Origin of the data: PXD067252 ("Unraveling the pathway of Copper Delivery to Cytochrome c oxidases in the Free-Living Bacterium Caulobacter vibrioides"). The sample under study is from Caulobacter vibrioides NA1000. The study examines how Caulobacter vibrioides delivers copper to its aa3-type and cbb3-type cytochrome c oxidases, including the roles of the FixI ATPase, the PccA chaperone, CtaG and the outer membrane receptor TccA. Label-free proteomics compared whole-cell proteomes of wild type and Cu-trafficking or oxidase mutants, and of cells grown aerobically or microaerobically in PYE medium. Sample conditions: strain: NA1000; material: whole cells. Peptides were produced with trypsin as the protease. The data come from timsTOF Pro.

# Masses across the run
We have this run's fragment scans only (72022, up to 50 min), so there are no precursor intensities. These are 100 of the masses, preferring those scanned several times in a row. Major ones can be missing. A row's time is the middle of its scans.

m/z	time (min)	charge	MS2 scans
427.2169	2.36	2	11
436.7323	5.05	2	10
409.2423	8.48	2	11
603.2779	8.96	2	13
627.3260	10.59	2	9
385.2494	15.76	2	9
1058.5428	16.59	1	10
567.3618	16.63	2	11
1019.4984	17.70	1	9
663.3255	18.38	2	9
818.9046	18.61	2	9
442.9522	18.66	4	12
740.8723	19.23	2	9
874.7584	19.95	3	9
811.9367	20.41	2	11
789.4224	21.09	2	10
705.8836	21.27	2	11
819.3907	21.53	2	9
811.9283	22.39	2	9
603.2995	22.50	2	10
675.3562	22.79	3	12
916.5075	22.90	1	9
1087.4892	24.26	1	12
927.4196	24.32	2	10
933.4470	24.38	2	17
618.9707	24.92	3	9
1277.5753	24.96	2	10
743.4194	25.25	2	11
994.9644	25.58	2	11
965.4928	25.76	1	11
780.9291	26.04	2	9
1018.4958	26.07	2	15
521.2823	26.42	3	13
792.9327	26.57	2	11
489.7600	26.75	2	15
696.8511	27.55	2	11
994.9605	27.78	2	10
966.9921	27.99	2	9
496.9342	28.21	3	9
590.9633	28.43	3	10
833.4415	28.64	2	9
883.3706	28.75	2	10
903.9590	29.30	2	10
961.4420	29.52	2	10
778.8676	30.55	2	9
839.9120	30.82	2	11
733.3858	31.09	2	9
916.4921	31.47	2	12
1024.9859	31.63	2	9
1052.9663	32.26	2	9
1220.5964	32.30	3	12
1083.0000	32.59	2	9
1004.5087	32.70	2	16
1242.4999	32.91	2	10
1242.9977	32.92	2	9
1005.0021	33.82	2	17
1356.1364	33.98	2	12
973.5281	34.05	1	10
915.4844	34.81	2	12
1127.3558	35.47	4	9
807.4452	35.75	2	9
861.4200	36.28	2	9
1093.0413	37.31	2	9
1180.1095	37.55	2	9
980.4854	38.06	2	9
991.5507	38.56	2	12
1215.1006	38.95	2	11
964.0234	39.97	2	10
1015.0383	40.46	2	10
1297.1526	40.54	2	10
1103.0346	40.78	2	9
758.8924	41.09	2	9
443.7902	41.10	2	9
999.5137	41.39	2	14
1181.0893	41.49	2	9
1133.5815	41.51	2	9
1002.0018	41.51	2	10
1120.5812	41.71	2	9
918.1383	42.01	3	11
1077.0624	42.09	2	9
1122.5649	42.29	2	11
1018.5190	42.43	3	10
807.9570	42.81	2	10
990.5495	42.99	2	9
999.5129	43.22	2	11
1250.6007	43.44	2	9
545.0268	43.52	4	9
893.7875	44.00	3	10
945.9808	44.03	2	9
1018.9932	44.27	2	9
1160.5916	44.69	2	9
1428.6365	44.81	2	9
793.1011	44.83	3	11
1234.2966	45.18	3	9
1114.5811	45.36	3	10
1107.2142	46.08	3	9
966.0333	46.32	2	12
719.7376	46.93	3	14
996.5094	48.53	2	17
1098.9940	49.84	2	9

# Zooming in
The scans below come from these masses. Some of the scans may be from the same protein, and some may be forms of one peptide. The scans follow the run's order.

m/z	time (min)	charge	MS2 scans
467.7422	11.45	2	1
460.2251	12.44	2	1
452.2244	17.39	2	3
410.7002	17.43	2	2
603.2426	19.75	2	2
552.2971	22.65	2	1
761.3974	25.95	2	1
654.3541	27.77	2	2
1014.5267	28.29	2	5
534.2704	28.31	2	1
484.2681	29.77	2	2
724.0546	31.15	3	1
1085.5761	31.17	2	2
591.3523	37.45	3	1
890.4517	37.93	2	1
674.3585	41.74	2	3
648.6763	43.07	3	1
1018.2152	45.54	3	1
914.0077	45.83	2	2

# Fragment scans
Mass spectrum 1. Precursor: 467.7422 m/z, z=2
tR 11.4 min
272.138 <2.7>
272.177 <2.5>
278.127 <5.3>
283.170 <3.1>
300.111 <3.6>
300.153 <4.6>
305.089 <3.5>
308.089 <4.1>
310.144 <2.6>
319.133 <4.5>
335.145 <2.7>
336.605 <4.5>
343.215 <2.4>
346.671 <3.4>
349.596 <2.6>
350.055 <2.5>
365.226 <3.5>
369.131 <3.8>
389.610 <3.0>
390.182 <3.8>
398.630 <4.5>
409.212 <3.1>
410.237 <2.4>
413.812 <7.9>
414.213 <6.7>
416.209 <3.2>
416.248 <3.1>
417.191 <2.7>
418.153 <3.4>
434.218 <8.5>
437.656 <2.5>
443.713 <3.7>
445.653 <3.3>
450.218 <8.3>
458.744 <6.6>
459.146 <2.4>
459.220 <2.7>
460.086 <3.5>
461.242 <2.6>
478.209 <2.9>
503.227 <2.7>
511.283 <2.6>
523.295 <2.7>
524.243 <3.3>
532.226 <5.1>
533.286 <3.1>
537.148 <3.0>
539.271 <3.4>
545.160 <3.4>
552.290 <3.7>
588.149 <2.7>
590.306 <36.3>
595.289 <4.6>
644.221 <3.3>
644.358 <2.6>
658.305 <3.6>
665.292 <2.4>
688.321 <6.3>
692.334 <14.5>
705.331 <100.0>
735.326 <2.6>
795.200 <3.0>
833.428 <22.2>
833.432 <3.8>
Ranked matches:
1) TKDGVVC(cam)R | 99%
Ions assigned: 335.15 y2 +C(cam)R, 434.22 y3 +V, 533.29 y4 +V, 590.31 y5 +G, 705.33 y6 +D, 833.43 y7 +K, 416.21 y3-H2O, 417.19 y3-NH3

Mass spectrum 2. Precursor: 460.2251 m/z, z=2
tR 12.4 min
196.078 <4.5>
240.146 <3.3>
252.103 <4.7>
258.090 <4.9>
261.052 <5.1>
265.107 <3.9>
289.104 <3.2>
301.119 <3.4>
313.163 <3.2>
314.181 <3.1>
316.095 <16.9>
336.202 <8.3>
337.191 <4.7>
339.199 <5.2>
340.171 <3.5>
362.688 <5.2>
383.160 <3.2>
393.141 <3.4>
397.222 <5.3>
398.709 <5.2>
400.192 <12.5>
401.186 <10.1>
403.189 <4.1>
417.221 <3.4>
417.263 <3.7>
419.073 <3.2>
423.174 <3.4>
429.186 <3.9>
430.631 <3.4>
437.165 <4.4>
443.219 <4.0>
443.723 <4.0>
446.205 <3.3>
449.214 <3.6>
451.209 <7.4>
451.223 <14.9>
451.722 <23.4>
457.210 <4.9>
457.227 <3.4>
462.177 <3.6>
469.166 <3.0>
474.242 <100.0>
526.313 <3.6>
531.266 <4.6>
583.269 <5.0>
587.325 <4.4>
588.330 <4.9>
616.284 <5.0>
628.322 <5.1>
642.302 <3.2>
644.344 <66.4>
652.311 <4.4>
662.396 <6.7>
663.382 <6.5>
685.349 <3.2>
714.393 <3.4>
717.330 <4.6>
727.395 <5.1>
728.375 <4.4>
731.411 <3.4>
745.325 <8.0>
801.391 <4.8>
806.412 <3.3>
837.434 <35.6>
Ranked matches:
1) QM(ox)GLGQGGR | 99%
Ions assigned: 417.22 y4, 474.24 y5 +G, 587.33 y6 +L, 644.34 y7 +G, 446.21 b4, 745.33 b8, 400.19 y4-NH3, 457.21 y5-NH3, 258.09 b2-H2O, 316.10 b3-NH3, 717.33 a8, 451.22 precursor-H2O++

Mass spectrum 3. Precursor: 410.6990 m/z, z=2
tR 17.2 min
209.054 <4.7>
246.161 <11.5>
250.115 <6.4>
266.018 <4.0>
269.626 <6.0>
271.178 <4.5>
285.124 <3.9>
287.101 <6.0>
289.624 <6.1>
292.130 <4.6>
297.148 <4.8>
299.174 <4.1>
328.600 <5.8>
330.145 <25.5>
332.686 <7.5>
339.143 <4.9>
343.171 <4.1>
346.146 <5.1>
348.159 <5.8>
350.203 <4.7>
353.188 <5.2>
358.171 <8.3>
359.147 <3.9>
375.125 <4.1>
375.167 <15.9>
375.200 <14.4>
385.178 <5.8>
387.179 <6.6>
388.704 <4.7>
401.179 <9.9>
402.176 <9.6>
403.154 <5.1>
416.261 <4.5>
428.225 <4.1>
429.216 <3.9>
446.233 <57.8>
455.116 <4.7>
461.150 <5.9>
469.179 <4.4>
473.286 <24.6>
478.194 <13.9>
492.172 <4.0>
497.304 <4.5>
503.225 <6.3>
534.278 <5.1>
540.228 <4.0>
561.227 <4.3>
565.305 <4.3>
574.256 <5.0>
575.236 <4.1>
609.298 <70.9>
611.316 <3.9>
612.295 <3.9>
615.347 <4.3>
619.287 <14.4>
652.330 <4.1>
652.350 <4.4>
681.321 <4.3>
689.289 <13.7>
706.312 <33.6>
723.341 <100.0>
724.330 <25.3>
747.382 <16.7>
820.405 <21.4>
Ranked matches:
1) PNYAEAR | 99%
Ions assigned: 246.16 y2 +AR, 375.20 y3 +E, 446.23 y4 +A, 609.30 y5 +Y, 723.34 y6 +N, 375.17 b3 +PNY, 575.24 b5 +AE, 358.17 y3-NH3, 428.23 y4-H2O, 429.22 y4-NH3, 706.31 y6-NH3, 478.19 internal NYAE

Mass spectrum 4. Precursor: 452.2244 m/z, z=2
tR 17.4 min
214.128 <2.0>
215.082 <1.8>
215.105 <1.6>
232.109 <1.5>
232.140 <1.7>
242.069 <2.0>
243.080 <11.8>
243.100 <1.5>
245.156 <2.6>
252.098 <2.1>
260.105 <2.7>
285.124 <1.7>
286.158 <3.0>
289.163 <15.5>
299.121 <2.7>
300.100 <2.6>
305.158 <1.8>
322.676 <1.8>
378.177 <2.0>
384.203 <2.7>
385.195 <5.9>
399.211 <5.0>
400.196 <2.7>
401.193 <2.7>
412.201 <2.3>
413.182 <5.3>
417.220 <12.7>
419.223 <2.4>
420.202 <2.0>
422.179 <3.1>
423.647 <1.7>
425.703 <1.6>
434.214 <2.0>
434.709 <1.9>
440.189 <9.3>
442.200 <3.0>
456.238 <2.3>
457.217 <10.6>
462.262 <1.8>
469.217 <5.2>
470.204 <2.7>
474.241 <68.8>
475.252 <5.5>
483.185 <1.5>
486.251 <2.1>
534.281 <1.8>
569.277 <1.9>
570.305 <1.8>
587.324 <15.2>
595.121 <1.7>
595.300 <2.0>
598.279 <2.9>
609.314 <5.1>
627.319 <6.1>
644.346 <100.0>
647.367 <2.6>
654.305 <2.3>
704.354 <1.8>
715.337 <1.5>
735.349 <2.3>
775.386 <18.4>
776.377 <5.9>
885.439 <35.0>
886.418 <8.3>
Compared with scan 2, this peptide measures about 16.00 Da lighter. Shared peaks include scan 2's y4, y5, y6 and y7.
Ranked matches:
1) QMGLGQGGR | 99%
Ions assigned: 232.14 y2 +GR, 289.16 y3 +G, 417.22 y4 +Q, 474.24 y5 +G, 587.32 y6 +L, 644.35 y7 +G, 322.68 y7++, 775.39 y8 +M, 260.11 b2 +QM, 214.13 y2-H2O, 399.21 y4-H2O, 400.20 y4-NH3, 457.22 y5-NH3, 627.32 y7-NH3, 243.08 b2-NH3, 300.10 b3-NH3, 412.20 b4-H2O, 413.18 b4-NH3, 469.22 b5-H2O, 470.20 b5-NH3, 654.31 b7-H2O, 232.11 a2

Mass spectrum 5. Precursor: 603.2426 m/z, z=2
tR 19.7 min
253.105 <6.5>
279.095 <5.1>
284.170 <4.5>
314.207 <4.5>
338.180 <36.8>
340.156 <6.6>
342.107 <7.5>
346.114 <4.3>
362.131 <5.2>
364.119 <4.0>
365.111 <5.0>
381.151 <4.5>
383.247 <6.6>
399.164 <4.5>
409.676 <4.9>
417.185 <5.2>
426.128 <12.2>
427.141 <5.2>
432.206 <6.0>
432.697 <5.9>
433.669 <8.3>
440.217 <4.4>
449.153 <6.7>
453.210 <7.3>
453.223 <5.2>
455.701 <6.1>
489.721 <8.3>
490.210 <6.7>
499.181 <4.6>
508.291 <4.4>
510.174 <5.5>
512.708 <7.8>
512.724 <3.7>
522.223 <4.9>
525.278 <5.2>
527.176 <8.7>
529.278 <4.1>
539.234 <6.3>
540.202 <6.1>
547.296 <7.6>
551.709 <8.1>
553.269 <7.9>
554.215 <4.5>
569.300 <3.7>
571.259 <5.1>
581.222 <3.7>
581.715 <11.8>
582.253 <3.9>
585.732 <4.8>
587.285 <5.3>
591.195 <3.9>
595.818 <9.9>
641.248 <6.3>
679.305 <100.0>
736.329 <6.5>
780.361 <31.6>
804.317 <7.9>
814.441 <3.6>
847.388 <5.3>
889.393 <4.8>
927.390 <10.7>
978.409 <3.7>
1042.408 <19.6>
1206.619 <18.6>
Ranked matches:
1) YDM(ox)TPEDYR | 99%
Ions assigned: 338.18 y2 +YR, 453.21 y3 +D, 582.25 y4 +E, 679.31 y5 +P, 340.16 y5++, 780.36 y6 +T, 927.39 y7 +M(ox), 1042.41 y8 +D, 279.10 b2 +YD, 426.13 b3 +M(ox), 527.18 b4 +T, 512.71 y8-H2O++, 364.12 internal DM(ox)T

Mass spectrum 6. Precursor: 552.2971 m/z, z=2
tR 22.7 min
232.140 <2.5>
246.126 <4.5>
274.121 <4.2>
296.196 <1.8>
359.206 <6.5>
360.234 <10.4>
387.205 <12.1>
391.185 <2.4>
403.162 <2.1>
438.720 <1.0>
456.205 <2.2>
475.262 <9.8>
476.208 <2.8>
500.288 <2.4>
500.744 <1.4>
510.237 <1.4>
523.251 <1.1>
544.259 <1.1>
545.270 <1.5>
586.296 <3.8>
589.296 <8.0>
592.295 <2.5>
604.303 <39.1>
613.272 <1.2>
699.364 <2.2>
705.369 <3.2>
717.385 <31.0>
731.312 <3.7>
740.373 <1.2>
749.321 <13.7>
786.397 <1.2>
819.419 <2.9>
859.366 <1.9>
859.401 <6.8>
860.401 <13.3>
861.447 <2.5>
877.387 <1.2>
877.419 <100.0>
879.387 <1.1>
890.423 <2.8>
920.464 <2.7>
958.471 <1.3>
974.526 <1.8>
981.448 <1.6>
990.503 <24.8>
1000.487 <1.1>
Ranked matches:
1) LIC(cam)LEDGRK | 99%
Ions assigned: 360.23 y3 +GRK, 475.26 y4 +D, 604.30 y5 +E, 717.39 y6 +L, 877.42 y7 +C(cam), 990.50 y8 +I, 387.21 b3 +LIC(cam), 500.29 b4 +L, 586.30 y5-H2O, 859.40 y7-H2O, 860.40 y7-NH3, 359.21 a3, 246.13 internal IC(cam)-CO, 274.12 internal IC(cam), 403.16 internal C(cam)LE

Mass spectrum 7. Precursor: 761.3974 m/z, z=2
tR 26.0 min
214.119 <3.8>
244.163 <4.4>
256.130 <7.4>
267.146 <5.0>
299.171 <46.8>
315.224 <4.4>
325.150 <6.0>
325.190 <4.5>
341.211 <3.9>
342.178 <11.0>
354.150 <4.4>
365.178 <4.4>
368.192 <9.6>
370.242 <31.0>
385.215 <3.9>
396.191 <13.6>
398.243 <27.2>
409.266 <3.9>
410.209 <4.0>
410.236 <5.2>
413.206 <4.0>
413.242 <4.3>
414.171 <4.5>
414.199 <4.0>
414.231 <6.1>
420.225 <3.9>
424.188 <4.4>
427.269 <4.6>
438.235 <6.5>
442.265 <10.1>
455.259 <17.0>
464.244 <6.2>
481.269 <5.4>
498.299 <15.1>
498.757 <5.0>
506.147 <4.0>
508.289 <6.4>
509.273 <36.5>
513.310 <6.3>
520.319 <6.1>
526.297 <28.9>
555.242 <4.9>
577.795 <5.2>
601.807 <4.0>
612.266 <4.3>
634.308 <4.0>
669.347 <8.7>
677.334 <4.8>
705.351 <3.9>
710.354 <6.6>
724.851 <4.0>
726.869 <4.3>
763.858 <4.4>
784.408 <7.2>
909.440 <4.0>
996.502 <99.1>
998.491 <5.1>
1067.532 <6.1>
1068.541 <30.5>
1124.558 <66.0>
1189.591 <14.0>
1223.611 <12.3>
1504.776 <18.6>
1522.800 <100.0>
Ranked matches:
1) LANVGAPDAEAAPTPK | 99%
Ions assigned: 244.16 y2 +PK, 442.27 y4 +PT, 513.31 y5 +A, 784.41 y8 +AEA, 996.50 y10 +PD, 498.76 y10++, 1067.53 y11 +A, 1124.56 y12 +G, 1223.61 y13 +V, 669.35 y14++ +N, 299.17 b3 +LAN, 398.24 b4 +V, 455.26 b5 +G, 526.30 b6 +A, 438.24 b5-NH3, 508.29 b6-H2O, 509.27 b6-NH3, 370.24 a4, 498.30 a6, 214.12 internal NV, 342.18 internal ANVG, 555.24 internal PDAEAA

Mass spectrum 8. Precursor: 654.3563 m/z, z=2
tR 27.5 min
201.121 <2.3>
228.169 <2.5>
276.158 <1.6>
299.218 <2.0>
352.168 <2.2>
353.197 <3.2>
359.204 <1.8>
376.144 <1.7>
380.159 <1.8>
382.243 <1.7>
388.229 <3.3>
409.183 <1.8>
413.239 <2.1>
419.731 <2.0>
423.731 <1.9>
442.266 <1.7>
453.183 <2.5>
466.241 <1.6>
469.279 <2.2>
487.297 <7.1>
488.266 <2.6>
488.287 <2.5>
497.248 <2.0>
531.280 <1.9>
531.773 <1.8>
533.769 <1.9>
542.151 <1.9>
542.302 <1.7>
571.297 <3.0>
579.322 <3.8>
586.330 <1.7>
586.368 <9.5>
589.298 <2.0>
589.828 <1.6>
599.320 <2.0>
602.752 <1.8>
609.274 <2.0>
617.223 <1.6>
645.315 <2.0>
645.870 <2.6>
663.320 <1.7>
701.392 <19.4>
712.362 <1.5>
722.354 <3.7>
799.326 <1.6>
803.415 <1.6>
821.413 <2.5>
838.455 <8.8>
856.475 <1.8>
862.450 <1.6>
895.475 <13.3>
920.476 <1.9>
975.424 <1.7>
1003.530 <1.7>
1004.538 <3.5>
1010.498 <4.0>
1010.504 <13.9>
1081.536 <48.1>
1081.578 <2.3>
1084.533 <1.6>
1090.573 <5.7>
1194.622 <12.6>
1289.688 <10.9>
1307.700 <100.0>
Ranked matches:
1) LLADGHDVVGVGR | 99%
Ions assigned: 388.23 y4, 487.30 y5 +V, 586.37 y6 +V, 701.39 y7 +D, 838.46 y8 +H, 419.73 y8++, 895.48 y9 +G, 1010.50 y10 +D, 1081.54 y11 +A, 1194.62 y12 +L, 413.24 b4, 722.35 b7 +GHD, 821.41 b8 +V, 920.48 b9 +V, 497.25 y10-NH3++, 803.42 b8-H2O, 1307.70 precursor, 409.18 internal GHDV

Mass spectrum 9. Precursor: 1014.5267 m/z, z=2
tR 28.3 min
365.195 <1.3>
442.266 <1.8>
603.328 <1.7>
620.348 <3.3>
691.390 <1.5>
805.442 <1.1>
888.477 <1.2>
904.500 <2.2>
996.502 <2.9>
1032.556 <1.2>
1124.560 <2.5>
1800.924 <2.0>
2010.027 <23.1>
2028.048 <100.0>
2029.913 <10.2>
Compared with scan 7, the neutral mass is about 506.26 Da heavier. Recurring here: that scan's y4, y10 and y12. Moved by the same mass: scan 7's b4 to 904.50 (b9 here), b6 to 1032.56 (b11 here).
Ranked matches:
1) QVHAALANVGAPDAEAAPTPK | 90%
Ions assigned: 442.27 y4, 996.50 y10, 1124.56 y12 +GA, 1800.92 y19, 365.20 b3 +QVH, 620.35 b6 +AAL, 691.39 b7 +A, 904.50 b9 +NV, 1032.56 b11 +GA, 603.33 b6-NH3, 2028.05 precursor

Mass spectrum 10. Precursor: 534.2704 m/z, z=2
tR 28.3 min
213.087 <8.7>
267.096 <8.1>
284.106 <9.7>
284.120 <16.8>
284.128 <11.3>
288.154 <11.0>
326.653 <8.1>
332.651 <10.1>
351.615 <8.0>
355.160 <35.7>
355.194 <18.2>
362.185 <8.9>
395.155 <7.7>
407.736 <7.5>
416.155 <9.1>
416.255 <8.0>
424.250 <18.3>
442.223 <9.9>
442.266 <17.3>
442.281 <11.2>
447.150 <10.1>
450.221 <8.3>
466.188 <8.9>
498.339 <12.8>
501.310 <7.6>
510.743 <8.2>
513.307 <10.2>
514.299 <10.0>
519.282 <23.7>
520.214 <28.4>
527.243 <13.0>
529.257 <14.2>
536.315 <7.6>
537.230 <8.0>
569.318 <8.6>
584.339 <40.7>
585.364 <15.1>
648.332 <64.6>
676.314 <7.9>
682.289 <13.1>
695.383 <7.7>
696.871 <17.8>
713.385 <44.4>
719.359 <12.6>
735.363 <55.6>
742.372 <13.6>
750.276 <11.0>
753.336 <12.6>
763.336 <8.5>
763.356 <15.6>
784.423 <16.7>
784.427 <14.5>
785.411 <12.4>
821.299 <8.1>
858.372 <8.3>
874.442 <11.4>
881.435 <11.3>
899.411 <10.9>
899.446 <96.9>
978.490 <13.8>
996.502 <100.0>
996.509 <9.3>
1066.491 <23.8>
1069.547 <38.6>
Relative to scan 7, the neutral mass is about 454.25 Da lighter. Shared peaks include that scan's y4, y5, y8 and y10.
Ranked matches:
1) APDAEAAPTPK | 99%
Ions assigned: 442.27 y4, 513.31 y5 +A, 584.34 y6 +A, 713.39 y7 +E, 784.42 y8 +A, 899.45 y9 +D, 450.22 y9++, 996.50 y10 +P, 284.13 b3 +APD, 355.16 b4 +A, 424.25 y4-H2O, 695.38 y7-H2O, 881.44 y9-H2O, 978.49 y10-H2O, 466.19 b5-H2O, 537.23 b6-H2O

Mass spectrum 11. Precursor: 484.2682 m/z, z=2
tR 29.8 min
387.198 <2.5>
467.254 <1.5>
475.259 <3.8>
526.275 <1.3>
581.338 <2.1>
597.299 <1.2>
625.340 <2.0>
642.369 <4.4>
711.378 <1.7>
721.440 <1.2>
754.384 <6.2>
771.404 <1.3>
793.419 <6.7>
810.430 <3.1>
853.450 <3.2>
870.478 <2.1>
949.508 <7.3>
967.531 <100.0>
Ranked matches: no confident match

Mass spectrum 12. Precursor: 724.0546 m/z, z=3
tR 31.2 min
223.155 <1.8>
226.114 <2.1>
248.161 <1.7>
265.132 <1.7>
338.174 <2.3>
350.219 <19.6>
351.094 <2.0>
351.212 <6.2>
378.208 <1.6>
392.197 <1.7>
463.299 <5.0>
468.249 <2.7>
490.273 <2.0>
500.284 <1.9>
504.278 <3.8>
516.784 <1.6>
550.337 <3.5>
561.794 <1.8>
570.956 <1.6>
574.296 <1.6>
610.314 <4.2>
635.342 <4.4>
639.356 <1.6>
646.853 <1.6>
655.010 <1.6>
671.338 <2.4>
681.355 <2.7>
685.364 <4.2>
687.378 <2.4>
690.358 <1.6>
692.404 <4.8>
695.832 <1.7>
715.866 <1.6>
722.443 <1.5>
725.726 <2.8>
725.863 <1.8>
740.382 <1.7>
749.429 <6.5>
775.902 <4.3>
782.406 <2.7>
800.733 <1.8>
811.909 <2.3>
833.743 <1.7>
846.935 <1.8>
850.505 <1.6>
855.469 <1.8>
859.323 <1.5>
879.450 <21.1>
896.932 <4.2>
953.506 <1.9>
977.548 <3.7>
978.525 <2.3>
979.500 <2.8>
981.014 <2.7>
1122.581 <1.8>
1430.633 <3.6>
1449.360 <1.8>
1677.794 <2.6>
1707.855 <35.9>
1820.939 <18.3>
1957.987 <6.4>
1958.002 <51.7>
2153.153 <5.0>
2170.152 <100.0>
Ranked matches:
1) LVHISAAGVEADKPTAFNTTK | 99%
Ions assigned: 248.16 y2 +TK, 610.31 y5 +FNT, 681.36 y6 +A, 782.41 y7 +T, 879.45 y8 +P, 504.28 y9++ +K, 1122.58 y10 +D, 561.79 y10++, 1707.86 y17, 1820.94 y18 +I, 1958.00 y19 +H, 979.50 y19++, 350.22 b3 +LVH, 463.30 b4 +I, 550.34 b5 +S, 692.40 b7 +AA, 749.43 b8 +G, 977.55 b10 +VE, 2170.15 precursor

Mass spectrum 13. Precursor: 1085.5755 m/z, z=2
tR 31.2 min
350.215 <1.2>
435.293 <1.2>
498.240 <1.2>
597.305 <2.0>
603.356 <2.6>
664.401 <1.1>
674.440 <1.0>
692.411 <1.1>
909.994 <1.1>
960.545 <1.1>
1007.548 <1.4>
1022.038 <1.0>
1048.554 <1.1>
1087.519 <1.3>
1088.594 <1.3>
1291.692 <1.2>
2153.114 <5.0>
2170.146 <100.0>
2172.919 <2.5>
Ranked matches:
1) LVHISAAGVEADKPTAFNTTK | 90%
Ions assigned: 1007.55 y9, 597.31 y11++ +AD, 350.22 b3 +LVH, 692.41 b7, 1048.55 b11, 1291.69 b13 +DK, 603.36 b6-H2O, 2170.15 precursor

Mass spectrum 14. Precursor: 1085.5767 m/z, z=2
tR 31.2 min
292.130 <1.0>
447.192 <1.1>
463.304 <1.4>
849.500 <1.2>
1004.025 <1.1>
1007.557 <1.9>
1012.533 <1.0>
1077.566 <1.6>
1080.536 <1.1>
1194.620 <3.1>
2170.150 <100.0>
Ranked matches:
1) LVHISAAGVEADKPTAFNTTK | 60%
2) something else | 40%
Ions assigned: 1007.56 y9, 463.30 b4, 1012.53 b20++, 1004.03 b20-NH3++, 2170.15 precursor

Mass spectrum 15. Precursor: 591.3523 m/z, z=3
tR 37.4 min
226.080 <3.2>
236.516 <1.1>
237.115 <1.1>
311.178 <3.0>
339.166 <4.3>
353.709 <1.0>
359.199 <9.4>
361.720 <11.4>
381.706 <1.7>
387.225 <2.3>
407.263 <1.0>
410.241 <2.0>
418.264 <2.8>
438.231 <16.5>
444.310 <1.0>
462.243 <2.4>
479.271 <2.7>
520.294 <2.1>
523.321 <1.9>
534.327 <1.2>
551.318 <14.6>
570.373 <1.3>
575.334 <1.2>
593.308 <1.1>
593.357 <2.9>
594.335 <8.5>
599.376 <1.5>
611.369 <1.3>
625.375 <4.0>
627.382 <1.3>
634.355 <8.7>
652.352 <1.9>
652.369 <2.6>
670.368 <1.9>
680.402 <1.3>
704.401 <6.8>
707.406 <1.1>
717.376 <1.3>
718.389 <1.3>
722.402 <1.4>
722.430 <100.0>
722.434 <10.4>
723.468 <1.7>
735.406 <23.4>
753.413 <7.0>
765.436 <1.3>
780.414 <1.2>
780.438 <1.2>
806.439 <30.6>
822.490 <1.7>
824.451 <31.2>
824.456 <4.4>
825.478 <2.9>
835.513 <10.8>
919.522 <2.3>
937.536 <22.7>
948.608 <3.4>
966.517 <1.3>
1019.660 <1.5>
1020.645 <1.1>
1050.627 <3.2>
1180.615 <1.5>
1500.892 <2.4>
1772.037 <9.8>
Ranked matches:
1) QD(-h2o)IVITTALIPGRPAPK | 85%
2) something else | 15%
Ions assigned: 625.38 y6, 722.43 y7 +P, 361.72 y7++, 835.51 y8 +I, 418.26 y8++, 948.61 y9 +L, 611.37 y12++ +TTA, 822.49 y16++, 226.08 b2 +QD(-h2o), 339.17 b3 +I, 438.23 b4 +V, 551.32 b5 +I, 652.37 b6 +T, 753.41 b7 +T, 824.45 b8 +A, 937.54 b9 +L, 1050.63 b10 +I, 634.36 b6-H2O, 735.41 b7-H2O, 806.44 b8-H2O, 919.52 b9-H2O, 410.24 a4, 523.32 a5, 1772.04 precursor, 387.23 internal ITTA, 479.27 internal PGRPA

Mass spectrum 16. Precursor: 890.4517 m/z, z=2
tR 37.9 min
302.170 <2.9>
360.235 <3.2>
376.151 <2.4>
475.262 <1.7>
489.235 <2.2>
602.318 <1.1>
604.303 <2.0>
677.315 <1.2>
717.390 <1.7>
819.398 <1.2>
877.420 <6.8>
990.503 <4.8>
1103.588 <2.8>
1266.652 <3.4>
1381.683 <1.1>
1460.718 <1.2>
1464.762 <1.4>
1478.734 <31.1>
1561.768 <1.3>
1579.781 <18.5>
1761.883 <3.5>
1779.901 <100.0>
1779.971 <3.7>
Against scan 6, this peptide measures about 676.31 Da heavier. The peaks in common include that scan's y3, y4, y5, y6, y7 and y8.
Ranked matches:
1) SITPDYLIC(cam)LEDGRK | 99%
Ions assigned: 360.24 y3 +GRK, 475.26 y4 +D, 604.30 y5 +E, 717.39 y6 +L, 877.42 y7 +C(cam), 990.50 y8 +I, 1103.59 y9 +L, 1266.65 y10 +Y, 1381.68 y11 +D, 1478.73 y12 +P, 1579.78 y13 +T, 302.17 b3 +SIT, 677.32 b6 +PDY, 1460.72 y12-H2O, 1561.77 y13-H2O, 1779.90 precursor, 376.15 internal PDY, 489.24 internal PDYL, 602.32 internal PDYLI

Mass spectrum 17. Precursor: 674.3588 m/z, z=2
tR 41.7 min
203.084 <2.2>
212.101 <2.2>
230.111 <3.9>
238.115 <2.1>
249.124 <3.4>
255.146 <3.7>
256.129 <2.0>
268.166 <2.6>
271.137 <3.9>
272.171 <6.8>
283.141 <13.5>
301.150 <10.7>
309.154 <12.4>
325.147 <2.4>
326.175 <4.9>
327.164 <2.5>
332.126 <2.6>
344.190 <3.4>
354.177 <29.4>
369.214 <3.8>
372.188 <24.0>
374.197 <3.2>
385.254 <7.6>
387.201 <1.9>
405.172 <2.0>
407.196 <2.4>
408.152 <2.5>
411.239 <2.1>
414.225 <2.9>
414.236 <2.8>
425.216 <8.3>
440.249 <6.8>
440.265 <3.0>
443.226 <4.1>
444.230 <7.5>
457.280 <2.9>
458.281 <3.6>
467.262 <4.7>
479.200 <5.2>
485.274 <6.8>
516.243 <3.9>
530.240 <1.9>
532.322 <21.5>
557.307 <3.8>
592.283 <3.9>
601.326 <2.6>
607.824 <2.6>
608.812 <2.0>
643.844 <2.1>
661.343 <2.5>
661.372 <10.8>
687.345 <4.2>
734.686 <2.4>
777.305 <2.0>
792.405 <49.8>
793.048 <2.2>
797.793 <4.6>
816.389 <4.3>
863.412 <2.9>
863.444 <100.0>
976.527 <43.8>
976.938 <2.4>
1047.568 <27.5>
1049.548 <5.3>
Ranked matches:
1) AGATAIAMEFIPR | 99%
Ions assigned: 272.17 y2 +PR, 385.25 y3 +I, 532.32 y4 +F, 661.37 y5 +E, 792.41 y6 +M, 863.44 y7 +A, 976.53 y8 +I, 1047.57 y9 +A, 301.15 b4, 372.19 b5 +A, 485.27 b6 +I, 687.35 b8 +AM, 816.39 b9 +E, 255.15 y2-NH3, 601.33 y11-H2O++, 283.14 b4-H2O, 354.18 b5-H2O, 467.26 b6-H2O, 344.19 a5, 457.28 a6, 203.08 internal AM, 332.13 internal AME

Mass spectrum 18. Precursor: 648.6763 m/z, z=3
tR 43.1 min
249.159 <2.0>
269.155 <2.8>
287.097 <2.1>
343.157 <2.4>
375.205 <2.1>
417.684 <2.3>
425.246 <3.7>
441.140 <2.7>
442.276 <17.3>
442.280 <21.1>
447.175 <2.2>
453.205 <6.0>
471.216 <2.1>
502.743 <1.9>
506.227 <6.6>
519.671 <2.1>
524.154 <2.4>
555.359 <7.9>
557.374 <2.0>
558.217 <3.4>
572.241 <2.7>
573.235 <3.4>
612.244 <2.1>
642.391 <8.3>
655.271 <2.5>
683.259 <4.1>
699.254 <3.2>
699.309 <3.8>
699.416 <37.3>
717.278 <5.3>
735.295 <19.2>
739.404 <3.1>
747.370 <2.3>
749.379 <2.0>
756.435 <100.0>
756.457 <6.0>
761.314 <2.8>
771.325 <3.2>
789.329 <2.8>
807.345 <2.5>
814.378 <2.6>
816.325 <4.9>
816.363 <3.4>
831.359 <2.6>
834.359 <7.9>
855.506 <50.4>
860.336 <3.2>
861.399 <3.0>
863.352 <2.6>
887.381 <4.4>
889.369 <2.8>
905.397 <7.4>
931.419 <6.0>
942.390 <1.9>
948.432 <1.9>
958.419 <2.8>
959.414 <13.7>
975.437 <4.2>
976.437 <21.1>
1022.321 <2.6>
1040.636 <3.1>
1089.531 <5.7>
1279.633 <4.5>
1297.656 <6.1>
Ranked matches:
1) YLNDGGDVAAIVGGSIPLGR | 99%
Ions assigned: 442.28 y4, 555.36 y5 +I, 642.39 y6 +S, 699.42 y7 +G, 756.44 y8 +G, 855.51 y9 +V, 506.23 b4, 735.30 b7 +GGD, 834.36 b8 +V, 905.40 b9 +A, 976.44 b10 +A, 1089.53 b11 +I, 425.25 y4-NH3, 739.40 y8-NH3, 717.28 b7-H2O, 816.36 b8-H2O, 887.38 b9-H2O, 958.42 b10-H2O, 959.41 b10-NH3, 249.16 a2, 287.10 internal NDG

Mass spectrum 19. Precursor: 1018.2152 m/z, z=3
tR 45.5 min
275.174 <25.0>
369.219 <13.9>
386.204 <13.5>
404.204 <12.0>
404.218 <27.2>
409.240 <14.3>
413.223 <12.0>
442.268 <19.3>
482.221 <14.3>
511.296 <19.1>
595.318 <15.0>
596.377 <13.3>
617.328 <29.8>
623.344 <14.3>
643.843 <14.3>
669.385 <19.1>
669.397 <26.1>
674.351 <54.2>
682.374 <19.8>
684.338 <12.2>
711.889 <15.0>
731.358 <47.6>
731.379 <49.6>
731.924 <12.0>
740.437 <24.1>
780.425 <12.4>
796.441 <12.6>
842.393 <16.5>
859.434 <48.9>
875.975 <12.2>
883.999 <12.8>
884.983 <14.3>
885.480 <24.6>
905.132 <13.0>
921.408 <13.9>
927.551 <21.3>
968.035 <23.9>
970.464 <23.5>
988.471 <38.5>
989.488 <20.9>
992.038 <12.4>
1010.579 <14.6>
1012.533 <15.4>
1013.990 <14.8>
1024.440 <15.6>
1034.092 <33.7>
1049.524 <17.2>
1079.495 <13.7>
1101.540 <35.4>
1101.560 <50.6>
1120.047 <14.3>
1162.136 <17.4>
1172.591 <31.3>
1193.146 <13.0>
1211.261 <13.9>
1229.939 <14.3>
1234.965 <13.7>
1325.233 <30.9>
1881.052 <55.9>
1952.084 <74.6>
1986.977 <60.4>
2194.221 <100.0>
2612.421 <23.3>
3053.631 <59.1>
Ranked matches:
1) LVSAAQVASMKPGSILVDLAIEQGGNVEGAK | 90%
Ions assigned: 275.17 y3 +GAK, 404.22 y4 +E, 617.33 y6 +NV, 674.35 y7 +G, 731.36 y8 +G, 859.43 y9 +Q, 988.47 y10 +E, 1101.56 y11 +I, 1172.59 y12 +A, 442.27 b5, 669.40 b7 +QV, 740.44 b8 +A, 1881.05 b19, 1952.08 b20 +A, 2194.22 b22 +IE, 1325.23 b27++, 386.20 y4-H2O, 842.39 y9-NH3, 970.46 y10-H2O, 711.89 b15-H2O++, 875.98 b18-NH3++, 968.04 b20-NH3++, 1012.53 precursor-NH3+++

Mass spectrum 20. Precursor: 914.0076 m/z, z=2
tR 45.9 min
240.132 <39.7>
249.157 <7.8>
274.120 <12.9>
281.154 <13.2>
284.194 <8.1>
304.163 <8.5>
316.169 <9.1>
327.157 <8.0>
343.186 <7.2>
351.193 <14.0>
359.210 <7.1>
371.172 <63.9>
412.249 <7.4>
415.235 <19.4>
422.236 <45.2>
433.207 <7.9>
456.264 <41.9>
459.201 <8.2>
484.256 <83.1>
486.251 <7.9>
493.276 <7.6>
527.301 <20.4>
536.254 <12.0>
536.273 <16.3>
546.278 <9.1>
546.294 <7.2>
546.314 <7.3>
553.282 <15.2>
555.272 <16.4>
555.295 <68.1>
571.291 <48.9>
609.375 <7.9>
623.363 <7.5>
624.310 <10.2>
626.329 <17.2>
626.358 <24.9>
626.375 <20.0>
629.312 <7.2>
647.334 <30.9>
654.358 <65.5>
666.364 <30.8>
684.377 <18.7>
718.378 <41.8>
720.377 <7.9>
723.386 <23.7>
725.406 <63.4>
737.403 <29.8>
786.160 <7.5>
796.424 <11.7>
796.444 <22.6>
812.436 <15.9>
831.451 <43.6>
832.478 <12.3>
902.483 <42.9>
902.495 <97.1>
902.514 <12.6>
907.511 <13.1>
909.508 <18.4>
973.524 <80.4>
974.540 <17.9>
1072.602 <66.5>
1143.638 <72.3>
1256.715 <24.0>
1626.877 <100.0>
Ranked matches:
1) SIPAAMLAVAALATLEER | 99%
Ions assigned: 304.16 y2 +ER, 433.21 y3 +E, 546.29 y4 +L, 647.33 y5 +T, 718.38 y6 +A, 831.45 y7 +L, 902.50 y8 +A, 973.52 y9 +A, 1072.60 y10 +V, 1143.64 y11 +A, 1256.72 y12 +L, 1626.88 y16, 571.29 b6, 684.38 b7 +L, 422.24 b5-H2O, 553.28 b6-H2O, 666.36 b7-H2O, 737.40 b8-H2O, 907.51 b10-H2O, 274.12 internal AAM, 316.17 internal AML, 371.17 internal PAAM, 415.24 internal MLAV, 484.26 internal PAAML, 555.30 internal PAAMLA

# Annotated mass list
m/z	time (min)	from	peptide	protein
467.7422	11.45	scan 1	TKDGVVC(cam)R	rimM
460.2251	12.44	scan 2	QM(ox)GLGQGGR	mucR2
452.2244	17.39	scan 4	QMGLGQGGR	mucR2
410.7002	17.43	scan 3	PNYAEAR	mucR2
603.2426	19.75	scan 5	YDM(ox)TPEDYR	mucR2
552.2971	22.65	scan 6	LIC(cam)LEDGRK	mucR2
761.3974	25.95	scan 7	LANVGAPDAEAAPTPK	mucR2
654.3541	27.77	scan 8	LLADGHDVVGVGR	NADH-ubiquinone oxidoreductase (A0A0H3CBZ3)
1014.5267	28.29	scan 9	QVHAALANVGAPDAEAAPTPK	mucR2
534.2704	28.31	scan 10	APDAEAAPTPK	mucR2
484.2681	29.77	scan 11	unknown	-
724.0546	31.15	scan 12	LVHISAAGVEADKPTAFNTTK	NADH-ubiquinone oxidoreductase (A0A0H3CBZ3)
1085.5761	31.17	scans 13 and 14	LVHISAAGVEADKPTAFNTTK	NADH-ubiquinone oxidoreductase (A0A0H3CBZ3)
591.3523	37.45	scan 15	QD(-h2o)IVITTALIPGRPAPK	NAD(P) transhydrogenase subunit alpha part 1 (A0A0H3CC88)
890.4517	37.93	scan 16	SITPDYLIC(cam)LEDGRK	mucR2
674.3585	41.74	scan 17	AGATAIAMEFIPR	NAD(P) transhydrogenase subunit alpha part 1 (A0A0H3CC88)
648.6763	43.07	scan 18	YLNDGGDVAAIVGGSIPLGR	Cobalt-zinc-cadmium resistance protein czcC (A0A0H3CAK6)
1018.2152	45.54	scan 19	LVSAAQVASMKPGSILVDLAIEQGGNVEGAK	NAD(P) transhydrogenase subunit alpha part 1 (A0A0H3CC88)
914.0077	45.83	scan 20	SIPAAMLAVAALATLEER	NADH-ubiquinone oxidoreductase (A0A0H3CBZ3)

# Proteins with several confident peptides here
- Scans 2, 3, 4, 5, 6, 7, 9, 10 and 16: 8 peptides of ROS/MUCR transcriptional regulator MucR2 (mucR2, A0A0H3C684). These scans cover residues 35-55, 64-78, 90-98, 112-118 and 124-132 of its 139 residues.
- Scans 8, 12, 13 and 20: 3 peptides of NADH-ubiquinone oxidoreductase (CCNA_02993, A0A0H3CBZ3). These scans cover residues 20-32, 106-126 and 413-430 of its 430 residues. Scan 14 may belong here too.
- Scans 15, 17 and 19: 3 peptides of NAD(P) transhydrogenase subunit alpha part 1 (CCNA_03414, A0A0H3CC88). These scans cover residues 113-125 and 256-303 of its 380 residues.